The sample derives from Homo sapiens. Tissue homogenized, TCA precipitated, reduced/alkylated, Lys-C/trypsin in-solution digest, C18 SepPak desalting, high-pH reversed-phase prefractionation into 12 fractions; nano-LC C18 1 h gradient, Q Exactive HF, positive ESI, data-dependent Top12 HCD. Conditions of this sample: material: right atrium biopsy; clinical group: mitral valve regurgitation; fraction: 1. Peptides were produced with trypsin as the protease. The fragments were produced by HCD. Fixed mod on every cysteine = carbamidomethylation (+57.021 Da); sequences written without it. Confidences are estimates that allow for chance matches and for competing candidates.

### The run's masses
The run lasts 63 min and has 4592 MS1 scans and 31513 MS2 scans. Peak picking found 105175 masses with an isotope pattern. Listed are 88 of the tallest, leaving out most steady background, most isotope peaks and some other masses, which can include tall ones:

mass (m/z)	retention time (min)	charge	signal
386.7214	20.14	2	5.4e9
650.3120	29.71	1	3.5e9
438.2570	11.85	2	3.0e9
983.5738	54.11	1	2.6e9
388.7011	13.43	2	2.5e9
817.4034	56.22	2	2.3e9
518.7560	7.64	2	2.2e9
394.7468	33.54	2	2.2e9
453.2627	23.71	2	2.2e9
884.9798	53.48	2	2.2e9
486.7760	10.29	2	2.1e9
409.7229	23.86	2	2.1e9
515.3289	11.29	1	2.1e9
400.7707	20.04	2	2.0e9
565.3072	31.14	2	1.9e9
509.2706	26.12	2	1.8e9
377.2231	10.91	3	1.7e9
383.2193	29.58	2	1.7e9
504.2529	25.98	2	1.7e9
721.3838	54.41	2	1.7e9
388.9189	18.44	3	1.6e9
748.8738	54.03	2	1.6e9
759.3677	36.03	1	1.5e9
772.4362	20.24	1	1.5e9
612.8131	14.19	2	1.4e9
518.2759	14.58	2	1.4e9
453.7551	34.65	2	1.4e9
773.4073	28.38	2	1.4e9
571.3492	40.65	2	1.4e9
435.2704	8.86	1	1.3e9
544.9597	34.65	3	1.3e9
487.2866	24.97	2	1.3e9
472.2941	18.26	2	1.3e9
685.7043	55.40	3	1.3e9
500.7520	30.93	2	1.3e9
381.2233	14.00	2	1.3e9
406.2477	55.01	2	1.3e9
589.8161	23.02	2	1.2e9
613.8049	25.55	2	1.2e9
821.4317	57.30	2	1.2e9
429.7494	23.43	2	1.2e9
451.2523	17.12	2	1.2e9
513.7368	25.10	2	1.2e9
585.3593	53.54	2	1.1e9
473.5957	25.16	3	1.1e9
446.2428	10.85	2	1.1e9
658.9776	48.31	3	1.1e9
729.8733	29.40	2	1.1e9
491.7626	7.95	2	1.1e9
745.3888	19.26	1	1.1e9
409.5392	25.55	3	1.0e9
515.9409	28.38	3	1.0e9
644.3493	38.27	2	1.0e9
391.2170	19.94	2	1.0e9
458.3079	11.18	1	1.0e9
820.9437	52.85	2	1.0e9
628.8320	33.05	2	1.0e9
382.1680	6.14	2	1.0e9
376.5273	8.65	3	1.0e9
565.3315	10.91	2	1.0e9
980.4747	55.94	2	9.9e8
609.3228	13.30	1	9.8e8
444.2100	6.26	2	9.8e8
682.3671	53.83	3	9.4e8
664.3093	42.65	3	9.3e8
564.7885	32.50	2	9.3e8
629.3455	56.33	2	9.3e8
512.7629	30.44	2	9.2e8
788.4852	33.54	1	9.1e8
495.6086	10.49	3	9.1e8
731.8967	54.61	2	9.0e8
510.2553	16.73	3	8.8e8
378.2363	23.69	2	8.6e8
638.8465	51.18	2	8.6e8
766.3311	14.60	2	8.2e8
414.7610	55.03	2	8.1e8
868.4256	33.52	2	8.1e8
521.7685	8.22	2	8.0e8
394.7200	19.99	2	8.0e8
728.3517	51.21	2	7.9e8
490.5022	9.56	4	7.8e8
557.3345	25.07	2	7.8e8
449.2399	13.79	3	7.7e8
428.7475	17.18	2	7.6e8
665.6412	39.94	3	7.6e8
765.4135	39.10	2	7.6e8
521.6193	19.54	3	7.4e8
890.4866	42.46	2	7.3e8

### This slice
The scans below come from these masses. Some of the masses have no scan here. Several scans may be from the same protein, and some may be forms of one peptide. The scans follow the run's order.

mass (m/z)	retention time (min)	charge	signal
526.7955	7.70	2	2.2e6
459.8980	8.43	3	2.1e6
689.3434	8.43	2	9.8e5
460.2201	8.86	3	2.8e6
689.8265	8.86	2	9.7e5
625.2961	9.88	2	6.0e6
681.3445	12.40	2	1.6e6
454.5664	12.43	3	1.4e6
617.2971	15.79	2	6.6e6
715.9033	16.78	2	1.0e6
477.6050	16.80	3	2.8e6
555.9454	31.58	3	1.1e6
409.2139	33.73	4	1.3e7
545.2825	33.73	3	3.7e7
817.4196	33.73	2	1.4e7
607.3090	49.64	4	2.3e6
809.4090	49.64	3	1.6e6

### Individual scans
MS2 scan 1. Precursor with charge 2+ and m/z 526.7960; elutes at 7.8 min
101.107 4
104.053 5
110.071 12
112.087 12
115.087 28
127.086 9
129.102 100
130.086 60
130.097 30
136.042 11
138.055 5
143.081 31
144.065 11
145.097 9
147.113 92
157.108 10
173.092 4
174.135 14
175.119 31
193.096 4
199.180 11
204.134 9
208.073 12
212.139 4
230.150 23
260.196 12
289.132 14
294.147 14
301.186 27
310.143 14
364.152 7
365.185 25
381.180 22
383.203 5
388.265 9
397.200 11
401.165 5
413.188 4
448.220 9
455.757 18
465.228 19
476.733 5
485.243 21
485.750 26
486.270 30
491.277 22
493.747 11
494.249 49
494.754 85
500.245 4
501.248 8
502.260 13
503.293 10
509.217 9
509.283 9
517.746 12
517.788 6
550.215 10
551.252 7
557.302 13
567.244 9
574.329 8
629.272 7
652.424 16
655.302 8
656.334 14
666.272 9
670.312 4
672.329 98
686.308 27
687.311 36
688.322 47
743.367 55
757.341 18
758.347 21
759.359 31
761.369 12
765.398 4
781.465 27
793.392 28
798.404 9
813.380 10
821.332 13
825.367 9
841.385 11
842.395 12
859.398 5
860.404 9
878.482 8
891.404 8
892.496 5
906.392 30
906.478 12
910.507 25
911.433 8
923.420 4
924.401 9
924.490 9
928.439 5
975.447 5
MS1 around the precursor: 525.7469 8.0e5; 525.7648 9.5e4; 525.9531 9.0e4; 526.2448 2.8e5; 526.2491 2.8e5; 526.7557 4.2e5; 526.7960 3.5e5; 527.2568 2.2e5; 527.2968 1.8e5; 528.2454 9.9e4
Assignment: AAEEVRHLK
Certainty: almost certain
Fragment ions: 101.107 -> immonium K, 110.071 -> immonium H, 112.087 -> immonium R-NH3, 115.087 -> a2, 129.102 -> y1-H2O, 130.086 -> y1-NH3, 143.081 -> b2, 147.113 -> y1, 260.196 -> y2, 397.200 -> b7++, 401.165 -> b4, 455.757 -> y7++, 491.277 -> y8++, 517.788 -> precursor-H2O++, 652.424 -> y5, 656.334 -> b6, 765.398 -> a7, 781.465 -> y6, 793.392 -> b7, 878.482 -> a8, 892.496 -> y7-H2O, 906.478 -> b8, 910.507 -> y7

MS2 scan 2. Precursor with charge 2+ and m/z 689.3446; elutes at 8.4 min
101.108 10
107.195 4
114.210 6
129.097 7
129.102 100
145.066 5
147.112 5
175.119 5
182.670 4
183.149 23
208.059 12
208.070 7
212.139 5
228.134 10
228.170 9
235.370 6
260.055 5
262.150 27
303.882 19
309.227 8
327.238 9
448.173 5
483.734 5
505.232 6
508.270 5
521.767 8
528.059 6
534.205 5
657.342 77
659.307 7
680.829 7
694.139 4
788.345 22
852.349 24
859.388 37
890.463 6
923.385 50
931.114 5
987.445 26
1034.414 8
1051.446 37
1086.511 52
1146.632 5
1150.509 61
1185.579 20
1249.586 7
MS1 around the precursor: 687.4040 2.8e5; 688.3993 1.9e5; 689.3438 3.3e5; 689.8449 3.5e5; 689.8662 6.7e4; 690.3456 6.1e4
Assignment: KVVQAEM(ox)ANESR
Certainty: almost certain
Fragment ions: 101.108 -> a1, 175.119 -> y1, 228.170 -> b2, 262.150 -> y2, 309.227 -> b3-H2O, 327.238 -> b3, 505.232 -> y4, 657.342 -> precursor-CH4SO++, 659.307 -> y6-CH4SO, 680.829 -> precursor-NH3++, 852.349 -> y7, 859.388 -> y8-CH4SO, 923.385 -> y8, 987.445 -> y9-CH4SO, 1034.414 -> y9-NH3, 1051.446 -> y9, 1086.511 -> y10-CH4SO, 1150.509 -> y10, 1185.579 -> y11-CH4SO, 1249.586 -> y11

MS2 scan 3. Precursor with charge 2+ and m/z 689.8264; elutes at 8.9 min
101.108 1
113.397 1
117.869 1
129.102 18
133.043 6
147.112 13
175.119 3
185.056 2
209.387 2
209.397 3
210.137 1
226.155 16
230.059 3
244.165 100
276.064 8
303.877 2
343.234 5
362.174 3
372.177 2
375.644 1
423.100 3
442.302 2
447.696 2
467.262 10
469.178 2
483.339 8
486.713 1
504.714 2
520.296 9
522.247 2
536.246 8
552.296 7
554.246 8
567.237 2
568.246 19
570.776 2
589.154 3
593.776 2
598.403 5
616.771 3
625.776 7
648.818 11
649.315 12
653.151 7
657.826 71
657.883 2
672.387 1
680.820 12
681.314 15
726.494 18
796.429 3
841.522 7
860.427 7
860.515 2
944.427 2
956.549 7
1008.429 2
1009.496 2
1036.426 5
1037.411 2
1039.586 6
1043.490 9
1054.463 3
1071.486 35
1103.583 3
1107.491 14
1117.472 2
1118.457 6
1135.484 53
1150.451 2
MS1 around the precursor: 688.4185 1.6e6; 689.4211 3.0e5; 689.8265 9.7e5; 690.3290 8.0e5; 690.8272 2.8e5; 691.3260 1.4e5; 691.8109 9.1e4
Assignment: CDM(ox)DDKRVVPK
Certainty: almost certain
Fragment ions: 101.108 -> immonium K, 129.102 -> y1-H2O, 133.043 -> a1, 147.112 -> y1, 226.155 -> y2-H2O, 244.165 -> y2, 276.064 -> b2, 343.234 -> y3, 423.100 -> b3, 442.302 -> y4, 469.178 -> b7++, 483.339 -> internal KRVV, 520.296 -> y9-CH4SO++, 552.296 -> y9++, 568.246 -> b9++, 589.154 -> b5-CH4SO, 598.403 -> y5, 616.771 -> b10++, 653.151 -> b5, 657.826 -> precursor-CH4SO++, 680.820 -> precursor-H2O++, 681.314 -> precursor-NH3++, 726.494 -> y6, 841.522 -> y7, 956.549 -> y8, 1036.426 -> b8, 1039.586 -> y9-CH4SO, 1071.486 -> b9-CH4SO, 1103.583 -> y9, 1107.491 -> a9, 1117.472 -> b9-H2O, 1118.457 -> b9-NH3, 1135.484 -> b9

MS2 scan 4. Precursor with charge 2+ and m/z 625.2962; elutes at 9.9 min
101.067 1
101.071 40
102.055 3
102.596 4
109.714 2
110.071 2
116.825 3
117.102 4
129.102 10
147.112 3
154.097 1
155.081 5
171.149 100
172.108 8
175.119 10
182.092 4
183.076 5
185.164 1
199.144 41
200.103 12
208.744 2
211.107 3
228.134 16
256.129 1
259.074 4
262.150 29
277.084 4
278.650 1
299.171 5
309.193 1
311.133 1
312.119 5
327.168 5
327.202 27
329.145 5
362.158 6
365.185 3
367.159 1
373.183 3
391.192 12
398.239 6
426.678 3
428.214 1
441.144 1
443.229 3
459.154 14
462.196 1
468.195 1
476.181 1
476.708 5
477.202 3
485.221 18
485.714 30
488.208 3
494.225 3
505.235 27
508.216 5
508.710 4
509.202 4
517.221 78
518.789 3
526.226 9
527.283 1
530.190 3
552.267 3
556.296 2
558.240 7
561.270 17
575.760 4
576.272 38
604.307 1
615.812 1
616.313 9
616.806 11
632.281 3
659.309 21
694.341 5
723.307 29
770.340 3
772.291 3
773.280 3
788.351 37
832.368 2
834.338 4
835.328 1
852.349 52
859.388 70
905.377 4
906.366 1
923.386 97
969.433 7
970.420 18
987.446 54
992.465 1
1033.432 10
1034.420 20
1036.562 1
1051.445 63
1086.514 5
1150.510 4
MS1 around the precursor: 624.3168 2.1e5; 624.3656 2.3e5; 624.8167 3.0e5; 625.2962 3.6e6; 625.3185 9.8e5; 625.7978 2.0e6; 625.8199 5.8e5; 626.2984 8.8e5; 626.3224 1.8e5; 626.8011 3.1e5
Against scan 2, this peptide measures about 128.10 Da lighter. Shared peaks include that scan's y1, y2, y4, y7, y8, y9 and y10. Shifted by that mass: scan 2's b3 to 199.144 (b2 here).
Assignment: VVQAEM(ox)ANESR
Certainty: almost certain
Fragment ions: 101.071 -> immonium Q, 102.055 -> immonium E, 171.149 -> a2, 172.108 -> internal QA-CO, 175.119 -> y1, 199.144 -> b2, 200.103 -> internal QA, 228.134 -> internal VQ, 259.074 -> internal EM(ox)-H2O, 262.150 -> y2, 277.084 -> internal EM(ox), 299.171 -> internal VQA, 309.193 -> b3-H2O, 311.133 -> internal QAE-H2O, 327.202 -> b3, 329.145 -> internal QAE, 362.158 -> y6++, 373.183 -> y3-H2O, 391.192 -> y3, 398.239 -> b4, 426.678 -> y7++, 428.214 -> internal VQAE, 462.196 -> y8++, 476.181 -> internal QAEM(ox), 488.208 -> y4-NH3, 494.225 -> y9-CH4SO++, 505.235 -> y4, 517.221 -> y9-H2O++, 526.226 -> y9++, 527.283 -> b5, 575.760 -> y10++, 576.272 -> y5, 659.309 -> y6-CH4SO, 723.307 -> y6, 788.351 -> y7-CH4SO, 834.338 -> y7-H2O, 835.328 -> y7-NH3, 852.349 -> y7, 859.388 -> b8, 905.377 -> y8-H2O, 906.366 -> y8-NH3, 923.386 -> y8, 970.420 -> b9-H2O, 987.446 -> y9-CH4SO, 1033.432 -> y9-H2O, 1034.420 -> y9-NH3, 1051.445 -> y9, 1086.514 -> y10-CH4SO, 1150.510 -> y10

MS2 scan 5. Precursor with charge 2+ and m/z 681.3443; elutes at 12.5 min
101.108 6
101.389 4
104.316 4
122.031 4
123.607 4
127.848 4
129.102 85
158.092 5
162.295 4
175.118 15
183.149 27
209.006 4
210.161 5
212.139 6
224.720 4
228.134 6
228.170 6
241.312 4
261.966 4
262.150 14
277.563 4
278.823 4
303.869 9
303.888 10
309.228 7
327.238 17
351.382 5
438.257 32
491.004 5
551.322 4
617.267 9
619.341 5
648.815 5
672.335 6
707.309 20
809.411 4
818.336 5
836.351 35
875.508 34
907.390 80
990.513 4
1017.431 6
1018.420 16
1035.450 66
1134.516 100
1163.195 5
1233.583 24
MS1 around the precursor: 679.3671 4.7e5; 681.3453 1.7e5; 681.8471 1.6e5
Relative to scan 2, the neutral mass is about 16.00 Da lighter. Shared peaks include scan 2's b2, b3, y1 and y2. Shifted by that mass: that scan's y7 to 836.351, y8 to 907.390, y9 to 1035.450, y10 to 1134.516, y11 to 1233.583.
Assignment: KVVQAEMANESR
Certainty: almost certain
Fragment ions: 101.108 -> a1, 158.092 -> y1-NH3, 175.118 -> y1, 210.161 -> b2-H2O, 228.134 -> internal VQ, 228.170 -> b2, 262.150 -> y2, 309.228 -> b3-H2O, 327.238 -> b3, 672.335 -> precursor-H2O++, 707.309 -> y6, 818.336 -> y7-H2O, 836.351 -> y7, 907.390 -> y8, 1017.431 -> y9-H2O, 1018.420 -> y9-NH3, 1035.450 -> y9, 1134.516 -> y10, 1233.583 -> y11

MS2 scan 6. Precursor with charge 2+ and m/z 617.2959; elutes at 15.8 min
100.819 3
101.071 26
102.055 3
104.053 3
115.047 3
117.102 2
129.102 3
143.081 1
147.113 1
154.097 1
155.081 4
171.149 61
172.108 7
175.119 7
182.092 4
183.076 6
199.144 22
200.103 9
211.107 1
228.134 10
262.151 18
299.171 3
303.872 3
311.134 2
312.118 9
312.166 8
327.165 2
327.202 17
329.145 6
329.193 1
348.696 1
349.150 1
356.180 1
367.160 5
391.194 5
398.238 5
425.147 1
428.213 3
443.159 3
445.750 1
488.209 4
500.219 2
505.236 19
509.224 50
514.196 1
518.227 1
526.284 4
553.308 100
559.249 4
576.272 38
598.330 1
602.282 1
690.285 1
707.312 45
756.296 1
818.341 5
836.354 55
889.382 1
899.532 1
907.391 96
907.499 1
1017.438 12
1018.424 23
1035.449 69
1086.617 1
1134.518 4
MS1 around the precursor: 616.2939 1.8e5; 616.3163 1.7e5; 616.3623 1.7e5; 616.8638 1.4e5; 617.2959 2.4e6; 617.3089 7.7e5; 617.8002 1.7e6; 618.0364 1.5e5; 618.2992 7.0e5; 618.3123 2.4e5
Relative to scan 4, this peptide measures about 16.00 Da lighter. Recurring here: scan 4's b2, b3, b4, y1, y2, y3, y4 and y5. Moved by the same mass, divided by the ion's charge: scan 4's y6 to 707.312, y7 to 836.354, y8 to 907.391, y9 to 1035.449, y9++ to 518.227.
Assignment: VVQAEMANESR
Certainty: almost certain
Fragment ions: 101.071 -> immonium Q, 102.055 -> immonium E, 104.053 -> immonium M, 171.149 -> a2, 172.108 -> internal QA-CO, 175.119 -> y1, 199.144 -> b2, 200.103 -> internal QA, 228.134 -> internal VQ, 262.151 -> y2, 299.171 -> internal VQA, 311.134 -> internal QAE-H2O, 327.202 -> b3, 329.145 -> internal QAE, 391.194 -> y3, 398.238 -> b4, 428.213 -> internal VQAE, 488.209 -> y4-NH3, 505.236 -> y4, 509.224 -> y9-H2O++, 518.227 -> y9++, 559.249 -> y5-NH3, 576.272 -> y5, 690.285 -> y6-NH3, 707.312 -> y6, 818.341 -> y7-H2O, 836.354 -> y7, 889.382 -> y8-H2O, 907.391 -> y8, 1017.438 -> y9-H2O, 1018.424 -> y9-NH3, 1035.449 -> y9, 1134.518 -> y10

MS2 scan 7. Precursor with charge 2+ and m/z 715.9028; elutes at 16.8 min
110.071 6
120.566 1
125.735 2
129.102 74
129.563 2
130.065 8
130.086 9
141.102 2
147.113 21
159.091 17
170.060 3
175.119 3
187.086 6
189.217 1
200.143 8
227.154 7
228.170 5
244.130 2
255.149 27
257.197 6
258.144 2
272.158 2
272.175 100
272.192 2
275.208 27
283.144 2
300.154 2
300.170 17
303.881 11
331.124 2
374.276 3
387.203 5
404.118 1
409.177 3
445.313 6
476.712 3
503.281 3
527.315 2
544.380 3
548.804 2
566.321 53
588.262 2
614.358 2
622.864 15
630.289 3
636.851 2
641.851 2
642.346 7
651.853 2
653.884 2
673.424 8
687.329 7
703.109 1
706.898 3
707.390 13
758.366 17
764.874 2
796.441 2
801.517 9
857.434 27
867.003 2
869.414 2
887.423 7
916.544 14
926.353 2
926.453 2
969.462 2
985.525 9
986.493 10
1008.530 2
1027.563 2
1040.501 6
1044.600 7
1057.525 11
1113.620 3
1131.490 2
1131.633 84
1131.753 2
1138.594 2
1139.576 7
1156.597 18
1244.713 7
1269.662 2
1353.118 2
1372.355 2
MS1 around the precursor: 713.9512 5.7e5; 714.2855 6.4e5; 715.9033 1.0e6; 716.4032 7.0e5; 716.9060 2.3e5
Assignment: WISQDKEVAVKK
Certainty: almost certain
Fragment ions: 129.102 -> y1-H2O, 130.086 -> y1-NH3, 147.113 -> y1, 159.091 -> immonium W, 228.170 -> internal VK, 244.130 -> internal DK, 257.197 -> y2-H2O, 258.144 -> internal KE, 272.175 -> a2, 275.208 -> y2, 300.154 -> internal EVA, 300.170 -> b2, 331.124 -> internal SQD, 374.276 -> y3, 387.203 -> b3, 445.313 -> y4, 544.380 -> y5, 566.321 -> y10++, 622.864 -> y11++, 630.289 -> b5, 673.424 -> y6, 706.898 -> precursor-H2O++, 707.390 -> precursor-NH3++, 801.517 -> y7, 869.414 -> b7-H2O, 887.423 -> b7, 916.544 -> y8, 969.462 -> b8-NH3, 986.493 -> b8, 1040.501 -> b9-NH3, 1044.600 -> y9, 1057.525 -> b9, 1113.620 -> y10-H2O, 1131.633 -> y10, 1138.594 -> b10-H2O, 1139.576 -> b10-NH3, 1156.597 -> b10, 1244.713 -> y11

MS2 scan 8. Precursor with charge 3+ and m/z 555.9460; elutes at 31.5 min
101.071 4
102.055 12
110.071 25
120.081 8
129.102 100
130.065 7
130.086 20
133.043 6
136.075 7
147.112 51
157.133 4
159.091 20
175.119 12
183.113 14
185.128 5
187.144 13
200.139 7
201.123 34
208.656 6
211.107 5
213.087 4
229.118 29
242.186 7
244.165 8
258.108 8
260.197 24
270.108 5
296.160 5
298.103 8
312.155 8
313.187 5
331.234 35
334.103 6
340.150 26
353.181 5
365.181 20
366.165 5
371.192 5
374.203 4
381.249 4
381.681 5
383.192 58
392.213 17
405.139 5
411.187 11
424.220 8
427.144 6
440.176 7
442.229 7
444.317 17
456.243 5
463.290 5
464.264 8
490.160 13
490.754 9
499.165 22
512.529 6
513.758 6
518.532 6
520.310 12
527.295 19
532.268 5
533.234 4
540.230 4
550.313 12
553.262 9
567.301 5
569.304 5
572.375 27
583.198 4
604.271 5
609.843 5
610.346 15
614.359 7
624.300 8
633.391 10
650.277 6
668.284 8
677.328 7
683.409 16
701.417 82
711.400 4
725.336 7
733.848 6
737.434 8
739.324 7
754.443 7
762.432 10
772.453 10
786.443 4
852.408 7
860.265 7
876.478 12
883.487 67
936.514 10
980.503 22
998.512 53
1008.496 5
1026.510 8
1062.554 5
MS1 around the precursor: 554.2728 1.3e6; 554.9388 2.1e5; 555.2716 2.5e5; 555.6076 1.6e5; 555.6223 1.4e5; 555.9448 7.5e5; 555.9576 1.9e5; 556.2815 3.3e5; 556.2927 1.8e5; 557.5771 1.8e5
Assignment: AKW(diox)DAWNELKGTSK
Certainty: highly likely
Fragment ions: 102.055 -> immonium E, 129.102 -> y1-H2O, 130.086 -> y1-NH3, 147.112 -> y1, 159.091 -> immonium W, 183.113 -> b2-NH3, 200.139 -> b2, 374.203 -> y4-H2O, 392.213 -> y4, 520.310 -> y5, 532.268 -> y13+++, 533.234 -> b4, 567.301 -> y10++, 604.271 -> b5, 633.391 -> y6, 725.336 -> y12-NH3++, 733.848 -> y12++, 762.432 -> y7, 876.478 -> y8, 1062.554 -> y9

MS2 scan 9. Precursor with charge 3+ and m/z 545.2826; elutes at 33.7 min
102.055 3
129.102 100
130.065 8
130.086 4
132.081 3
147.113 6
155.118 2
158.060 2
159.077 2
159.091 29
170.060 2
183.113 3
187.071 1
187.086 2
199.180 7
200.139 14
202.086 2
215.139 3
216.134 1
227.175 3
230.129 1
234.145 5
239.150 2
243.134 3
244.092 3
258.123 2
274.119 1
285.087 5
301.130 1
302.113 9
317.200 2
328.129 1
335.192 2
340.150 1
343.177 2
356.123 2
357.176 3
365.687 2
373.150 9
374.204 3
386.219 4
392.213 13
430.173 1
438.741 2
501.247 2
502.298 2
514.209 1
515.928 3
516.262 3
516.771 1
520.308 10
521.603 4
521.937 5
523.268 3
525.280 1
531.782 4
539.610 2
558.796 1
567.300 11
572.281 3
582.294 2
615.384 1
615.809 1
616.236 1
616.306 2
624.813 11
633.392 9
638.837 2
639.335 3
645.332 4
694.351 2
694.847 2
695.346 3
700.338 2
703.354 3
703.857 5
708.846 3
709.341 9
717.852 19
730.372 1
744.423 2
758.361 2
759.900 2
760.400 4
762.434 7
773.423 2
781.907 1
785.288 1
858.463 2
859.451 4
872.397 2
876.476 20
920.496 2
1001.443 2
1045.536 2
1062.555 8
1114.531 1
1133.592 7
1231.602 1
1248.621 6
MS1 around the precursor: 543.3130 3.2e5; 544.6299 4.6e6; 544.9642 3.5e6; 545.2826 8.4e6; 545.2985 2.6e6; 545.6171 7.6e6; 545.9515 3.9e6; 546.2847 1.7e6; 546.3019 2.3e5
Against scan 8, the neutral mass is about 31.99 Da lighter. Recurring here: that scan's y1, y4, y5, y6, y7, y8, y9 and y10++. Shifted by that mass, divided by the ion's charge: scan 8's b4 to 501.247, b5 to 572.281, y12++ to 717.852, y13+++ to 521.603.
Assignment: AKWDAWNELKGTSK
Certainty: almost certain
Fragment ions: 102.055 -> immonium E, 129.102 -> y1-H2O, 130.086 -> y1-NH3, 147.113 -> y1, 159.077 -> internal GT, 183.113 -> b2-NH3, 187.071 -> internal DA, 200.139 -> b2, 215.139 -> internal EL-CO, 216.134 -> y2-H2O, 230.129 -> internal AW-CO, 234.145 -> y2, 243.134 -> internal EL, 244.092 -> internal NE, 258.123 -> internal AW, 274.119 -> internal WD-CO, 301.130 -> internal WN, 302.113 -> internal WD, 317.200 -> y6++, 335.192 -> y3, 357.176 -> internal NEL, 373.150 -> internal WDA, 374.204 -> y4-H2O, 386.219 -> b3, 392.213 -> y4, 430.173 -> internal WNE, 438.741 -> y8++, 501.247 -> b4, 502.298 -> y5-H2O, 520.308 -> y5, 521.603 -> y13+++, 521.937 -> y13+++ iso1, 523.268 -> y9-NH3++, 531.782 -> y9++, 539.610 -> precursor-NH3+++, 567.300 -> y10++, 572.281 -> b5, 615.384 -> y6-H2O, 615.809 -> y11-H2O++, 616.306 -> y11-NH3++, 624.813 -> y11++, 633.392 -> y6, 708.846 -> y12-H2O++, 709.341 -> y12-NH3++, 717.852 -> y12++, 744.423 -> y7-H2O, 758.361 -> b6, 762.434 -> y7, 781.907 -> y13++, 858.463 -> y8-H2O, 859.451 -> y8-NH3, 872.397 -> b7, 876.476 -> y8, 1001.443 -> b8, 1045.536 -> y9-NH3, 1062.555 -> y9, 1114.531 -> b9, 1133.592 -> y10, 1231.602 -> y11-NH3, 1248.621 -> y11

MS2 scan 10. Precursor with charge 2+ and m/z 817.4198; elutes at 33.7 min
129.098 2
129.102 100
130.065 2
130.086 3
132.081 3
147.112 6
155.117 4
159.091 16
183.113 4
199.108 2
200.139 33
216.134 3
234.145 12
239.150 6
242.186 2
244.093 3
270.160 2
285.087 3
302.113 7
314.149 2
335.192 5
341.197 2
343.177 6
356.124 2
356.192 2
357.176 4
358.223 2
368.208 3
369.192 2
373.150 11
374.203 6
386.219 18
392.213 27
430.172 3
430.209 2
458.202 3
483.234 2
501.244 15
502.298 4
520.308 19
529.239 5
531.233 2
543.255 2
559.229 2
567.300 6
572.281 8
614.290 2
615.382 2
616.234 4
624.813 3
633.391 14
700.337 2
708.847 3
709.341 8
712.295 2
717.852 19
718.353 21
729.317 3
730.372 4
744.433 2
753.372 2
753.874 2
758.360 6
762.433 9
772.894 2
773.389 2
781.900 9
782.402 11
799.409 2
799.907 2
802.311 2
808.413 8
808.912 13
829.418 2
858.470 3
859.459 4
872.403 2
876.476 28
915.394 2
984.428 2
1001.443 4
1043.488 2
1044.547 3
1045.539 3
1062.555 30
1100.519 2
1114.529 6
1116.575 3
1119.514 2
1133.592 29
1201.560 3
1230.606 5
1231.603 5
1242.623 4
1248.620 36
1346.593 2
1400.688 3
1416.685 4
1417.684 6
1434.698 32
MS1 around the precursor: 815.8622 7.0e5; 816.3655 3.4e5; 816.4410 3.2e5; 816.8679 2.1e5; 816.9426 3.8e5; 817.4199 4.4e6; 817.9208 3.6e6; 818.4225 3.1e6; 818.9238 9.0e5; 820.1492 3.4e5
The same neutral mass as scan 9, in a different charge state and at about the same time. Recurring here: that scan's y8, y9, y10, y10++, y11, y11++, y12++ and y13++.
Assignment: AKWDAWNELKGTSK
Certainty: almost certain
Fragment ions: 129.102 -> y1-H2O, 130.086 -> y1-NH3, 147.112 -> y1, 159.091 -> immonium W, 183.113 -> b2-NH3, 200.139 -> b2, 216.134 -> y2-H2O, 234.145 -> y2, 242.186 -> internal LK, 244.093 -> internal NE, 302.113 -> internal WD, 335.192 -> y3, 357.176 -> internal NEL, 358.223 -> a3, 368.208 -> b3-H2O, 369.192 -> b3-NH3, 373.150 -> internal WDA, 374.203 -> y4-H2O, 386.219 -> b3, 392.213 -> y4, 430.172 -> internal WNE, 430.209 -> internal KWD, 483.234 -> b4-H2O, 501.244 -> b4, 502.298 -> y5-H2O, 520.308 -> y5, 543.255 -> internal WNEL, 559.229 -> internal WDAW, 567.300 -> y10++, 572.281 -> b5, 615.382 -> y6-H2O, 624.813 -> y11++, 633.391 -> y6, 708.847 -> y12-H2O++, 709.341 -> y12-NH3++, 717.852 -> y12++, 718.353 -> y12++ iso1, 758.360 -> b6, 762.433 -> y7, 772.894 -> y13-H2O++, 773.389 -> y13-NH3++, 781.900 -> y13++, 782.402 -> y13++ iso1, 808.413 -> precursor-H2O++, 808.912 -> precursor-NH3++, 858.470 -> y8-H2O, 872.403 -> b7, 876.476 -> y8, 1001.443 -> b8, 1044.547 -> y9-H2O, 1062.555 -> y9, 1114.529 -> b9, 1116.575 -> y10-NH3, 1133.592 -> y10, 1230.606 -> y11-H2O, 1231.603 -> y11-NH3, 1242.623 -> b10, 1248.620 -> y11, 1400.688 -> b12, 1416.685 -> y12-H2O, 1417.684 -> y12-H2O iso1, 1434.698 -> y12

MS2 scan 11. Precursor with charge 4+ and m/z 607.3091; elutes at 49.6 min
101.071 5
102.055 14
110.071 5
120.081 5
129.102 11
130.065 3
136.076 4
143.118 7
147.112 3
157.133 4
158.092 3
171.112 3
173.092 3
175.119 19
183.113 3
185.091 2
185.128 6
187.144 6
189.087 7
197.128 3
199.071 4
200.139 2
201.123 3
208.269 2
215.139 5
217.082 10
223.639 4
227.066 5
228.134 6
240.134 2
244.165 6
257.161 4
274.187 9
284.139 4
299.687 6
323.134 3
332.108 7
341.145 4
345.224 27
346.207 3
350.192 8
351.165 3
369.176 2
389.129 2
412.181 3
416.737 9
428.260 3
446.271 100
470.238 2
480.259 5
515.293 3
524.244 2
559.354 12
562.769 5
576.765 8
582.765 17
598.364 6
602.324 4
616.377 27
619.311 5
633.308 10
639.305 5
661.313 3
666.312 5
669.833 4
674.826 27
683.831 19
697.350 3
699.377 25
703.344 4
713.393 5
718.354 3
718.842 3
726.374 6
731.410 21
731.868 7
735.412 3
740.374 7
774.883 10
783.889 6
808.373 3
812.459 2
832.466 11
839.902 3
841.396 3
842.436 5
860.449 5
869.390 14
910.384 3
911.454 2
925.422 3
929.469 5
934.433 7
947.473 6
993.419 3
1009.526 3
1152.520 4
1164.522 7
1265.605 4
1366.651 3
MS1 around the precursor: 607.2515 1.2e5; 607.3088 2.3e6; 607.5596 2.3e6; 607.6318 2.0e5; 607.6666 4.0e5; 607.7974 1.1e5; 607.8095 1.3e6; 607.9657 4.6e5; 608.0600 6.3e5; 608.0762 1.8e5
Assignment: LNKDTCHPWLTISEDGLTAVR
Certainty: almost certain
Fragment ions: 102.055 -> immonium E, 110.071 -> immonium H, 143.118 -> internal GL-CO, 158.092 -> y1-NH3, 171.112 -> internal GL, 173.092 -> internal TA, 175.119 -> y1, 183.113 -> internal IS-H2O, 187.144 -> internal LT-CO, 189.087 -> internal DT-CO, 197.128 -> internal LT-H2O, 199.071 -> internal DT-H2O, 200.139 -> a2, 201.123 -> internal IS, 215.139 -> internal LT, 217.082 -> internal DT, 223.639 -> y4++, 228.134 -> b2, 257.161 -> y2-NH3, 274.187 -> y2, 284.139 -> internal PW, 299.687 -> y6-H2O++, 332.108 -> internal SED, 345.224 -> y3, 389.129 -> internal SEDG, 428.260 -> y4-H2O, 446.271 -> y4, 559.354 -> y5, 576.765 -> b9++, 598.364 -> y6-H2O, 616.377 -> y6, 633.308 -> b10++, 674.826 -> b11-H2O++, 683.831 -> b11++, 713.393 -> y7-H2O, 718.354 -> b19+++, 731.410 -> y7, 740.374 -> b12++, 774.883 -> b13-H2O++, 783.889 -> b13++, 839.902 -> b14-NH3++, 841.396 -> a7, 842.436 -> y8-H2O, 860.449 -> y8, 869.390 -> b7, 925.422 -> b16-H2O++, 929.469 -> y9-H2O, 934.433 -> b16++, 947.473 -> y9, 1152.520 -> b9, 1265.605 -> b10, 1366.651 -> b11

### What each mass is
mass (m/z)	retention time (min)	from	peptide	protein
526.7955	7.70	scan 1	AAEEVRHLK	DBI
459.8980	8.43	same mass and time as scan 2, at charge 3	KVVQAEM(ox)ANESR	FSD2
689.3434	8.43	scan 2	KVVQAEM(ox)ANESR	FSD2
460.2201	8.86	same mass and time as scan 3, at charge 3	CDM(ox)DDKRVVPK	RAB10
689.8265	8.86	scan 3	CDM(ox)DDKRVVPK	RAB10
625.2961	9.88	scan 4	VVQAEM(ox)ANESR	FSD2
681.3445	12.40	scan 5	KVVQAEMANESR	FSD2
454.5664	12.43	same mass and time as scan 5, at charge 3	KVVQAEMANESR	FSD2
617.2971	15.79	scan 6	VVQAEMANESR	FSD2
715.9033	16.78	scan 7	WISQDKEVAVKK	MAP3K20
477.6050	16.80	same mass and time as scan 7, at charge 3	WISQDKEVAVKK	MAP3K20
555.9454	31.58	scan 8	AKW(diox)DAWNELKGTSK	DBI
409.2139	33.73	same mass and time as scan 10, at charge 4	AKWDAWNELKGTSK	DBI
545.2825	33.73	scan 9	AKWDAWNELKGTSK	DBI
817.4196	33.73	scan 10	AKWDAWNELKGTSK	DBI
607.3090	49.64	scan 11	LNKDTCHPWLTISEDGLTAVR	FSD2
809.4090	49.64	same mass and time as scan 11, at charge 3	LNKDTCHPWLTISEDGLTAVR	FSD2

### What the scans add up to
- Scans 1, 8, 9 and 10: 2 peptides of Acyl-CoA-binding protein (DBI, P07108). These scans cover residues 9-17 and 54-67 of its 87 residues.
- Scans 2, 4, 5, 6 and 11: 3 peptides of Fibronectin type III and SPRY domain-containing protein 2 (FSD2, A1L4K1). These scans cover residues 45-56 and 568-588 of its 749 residues.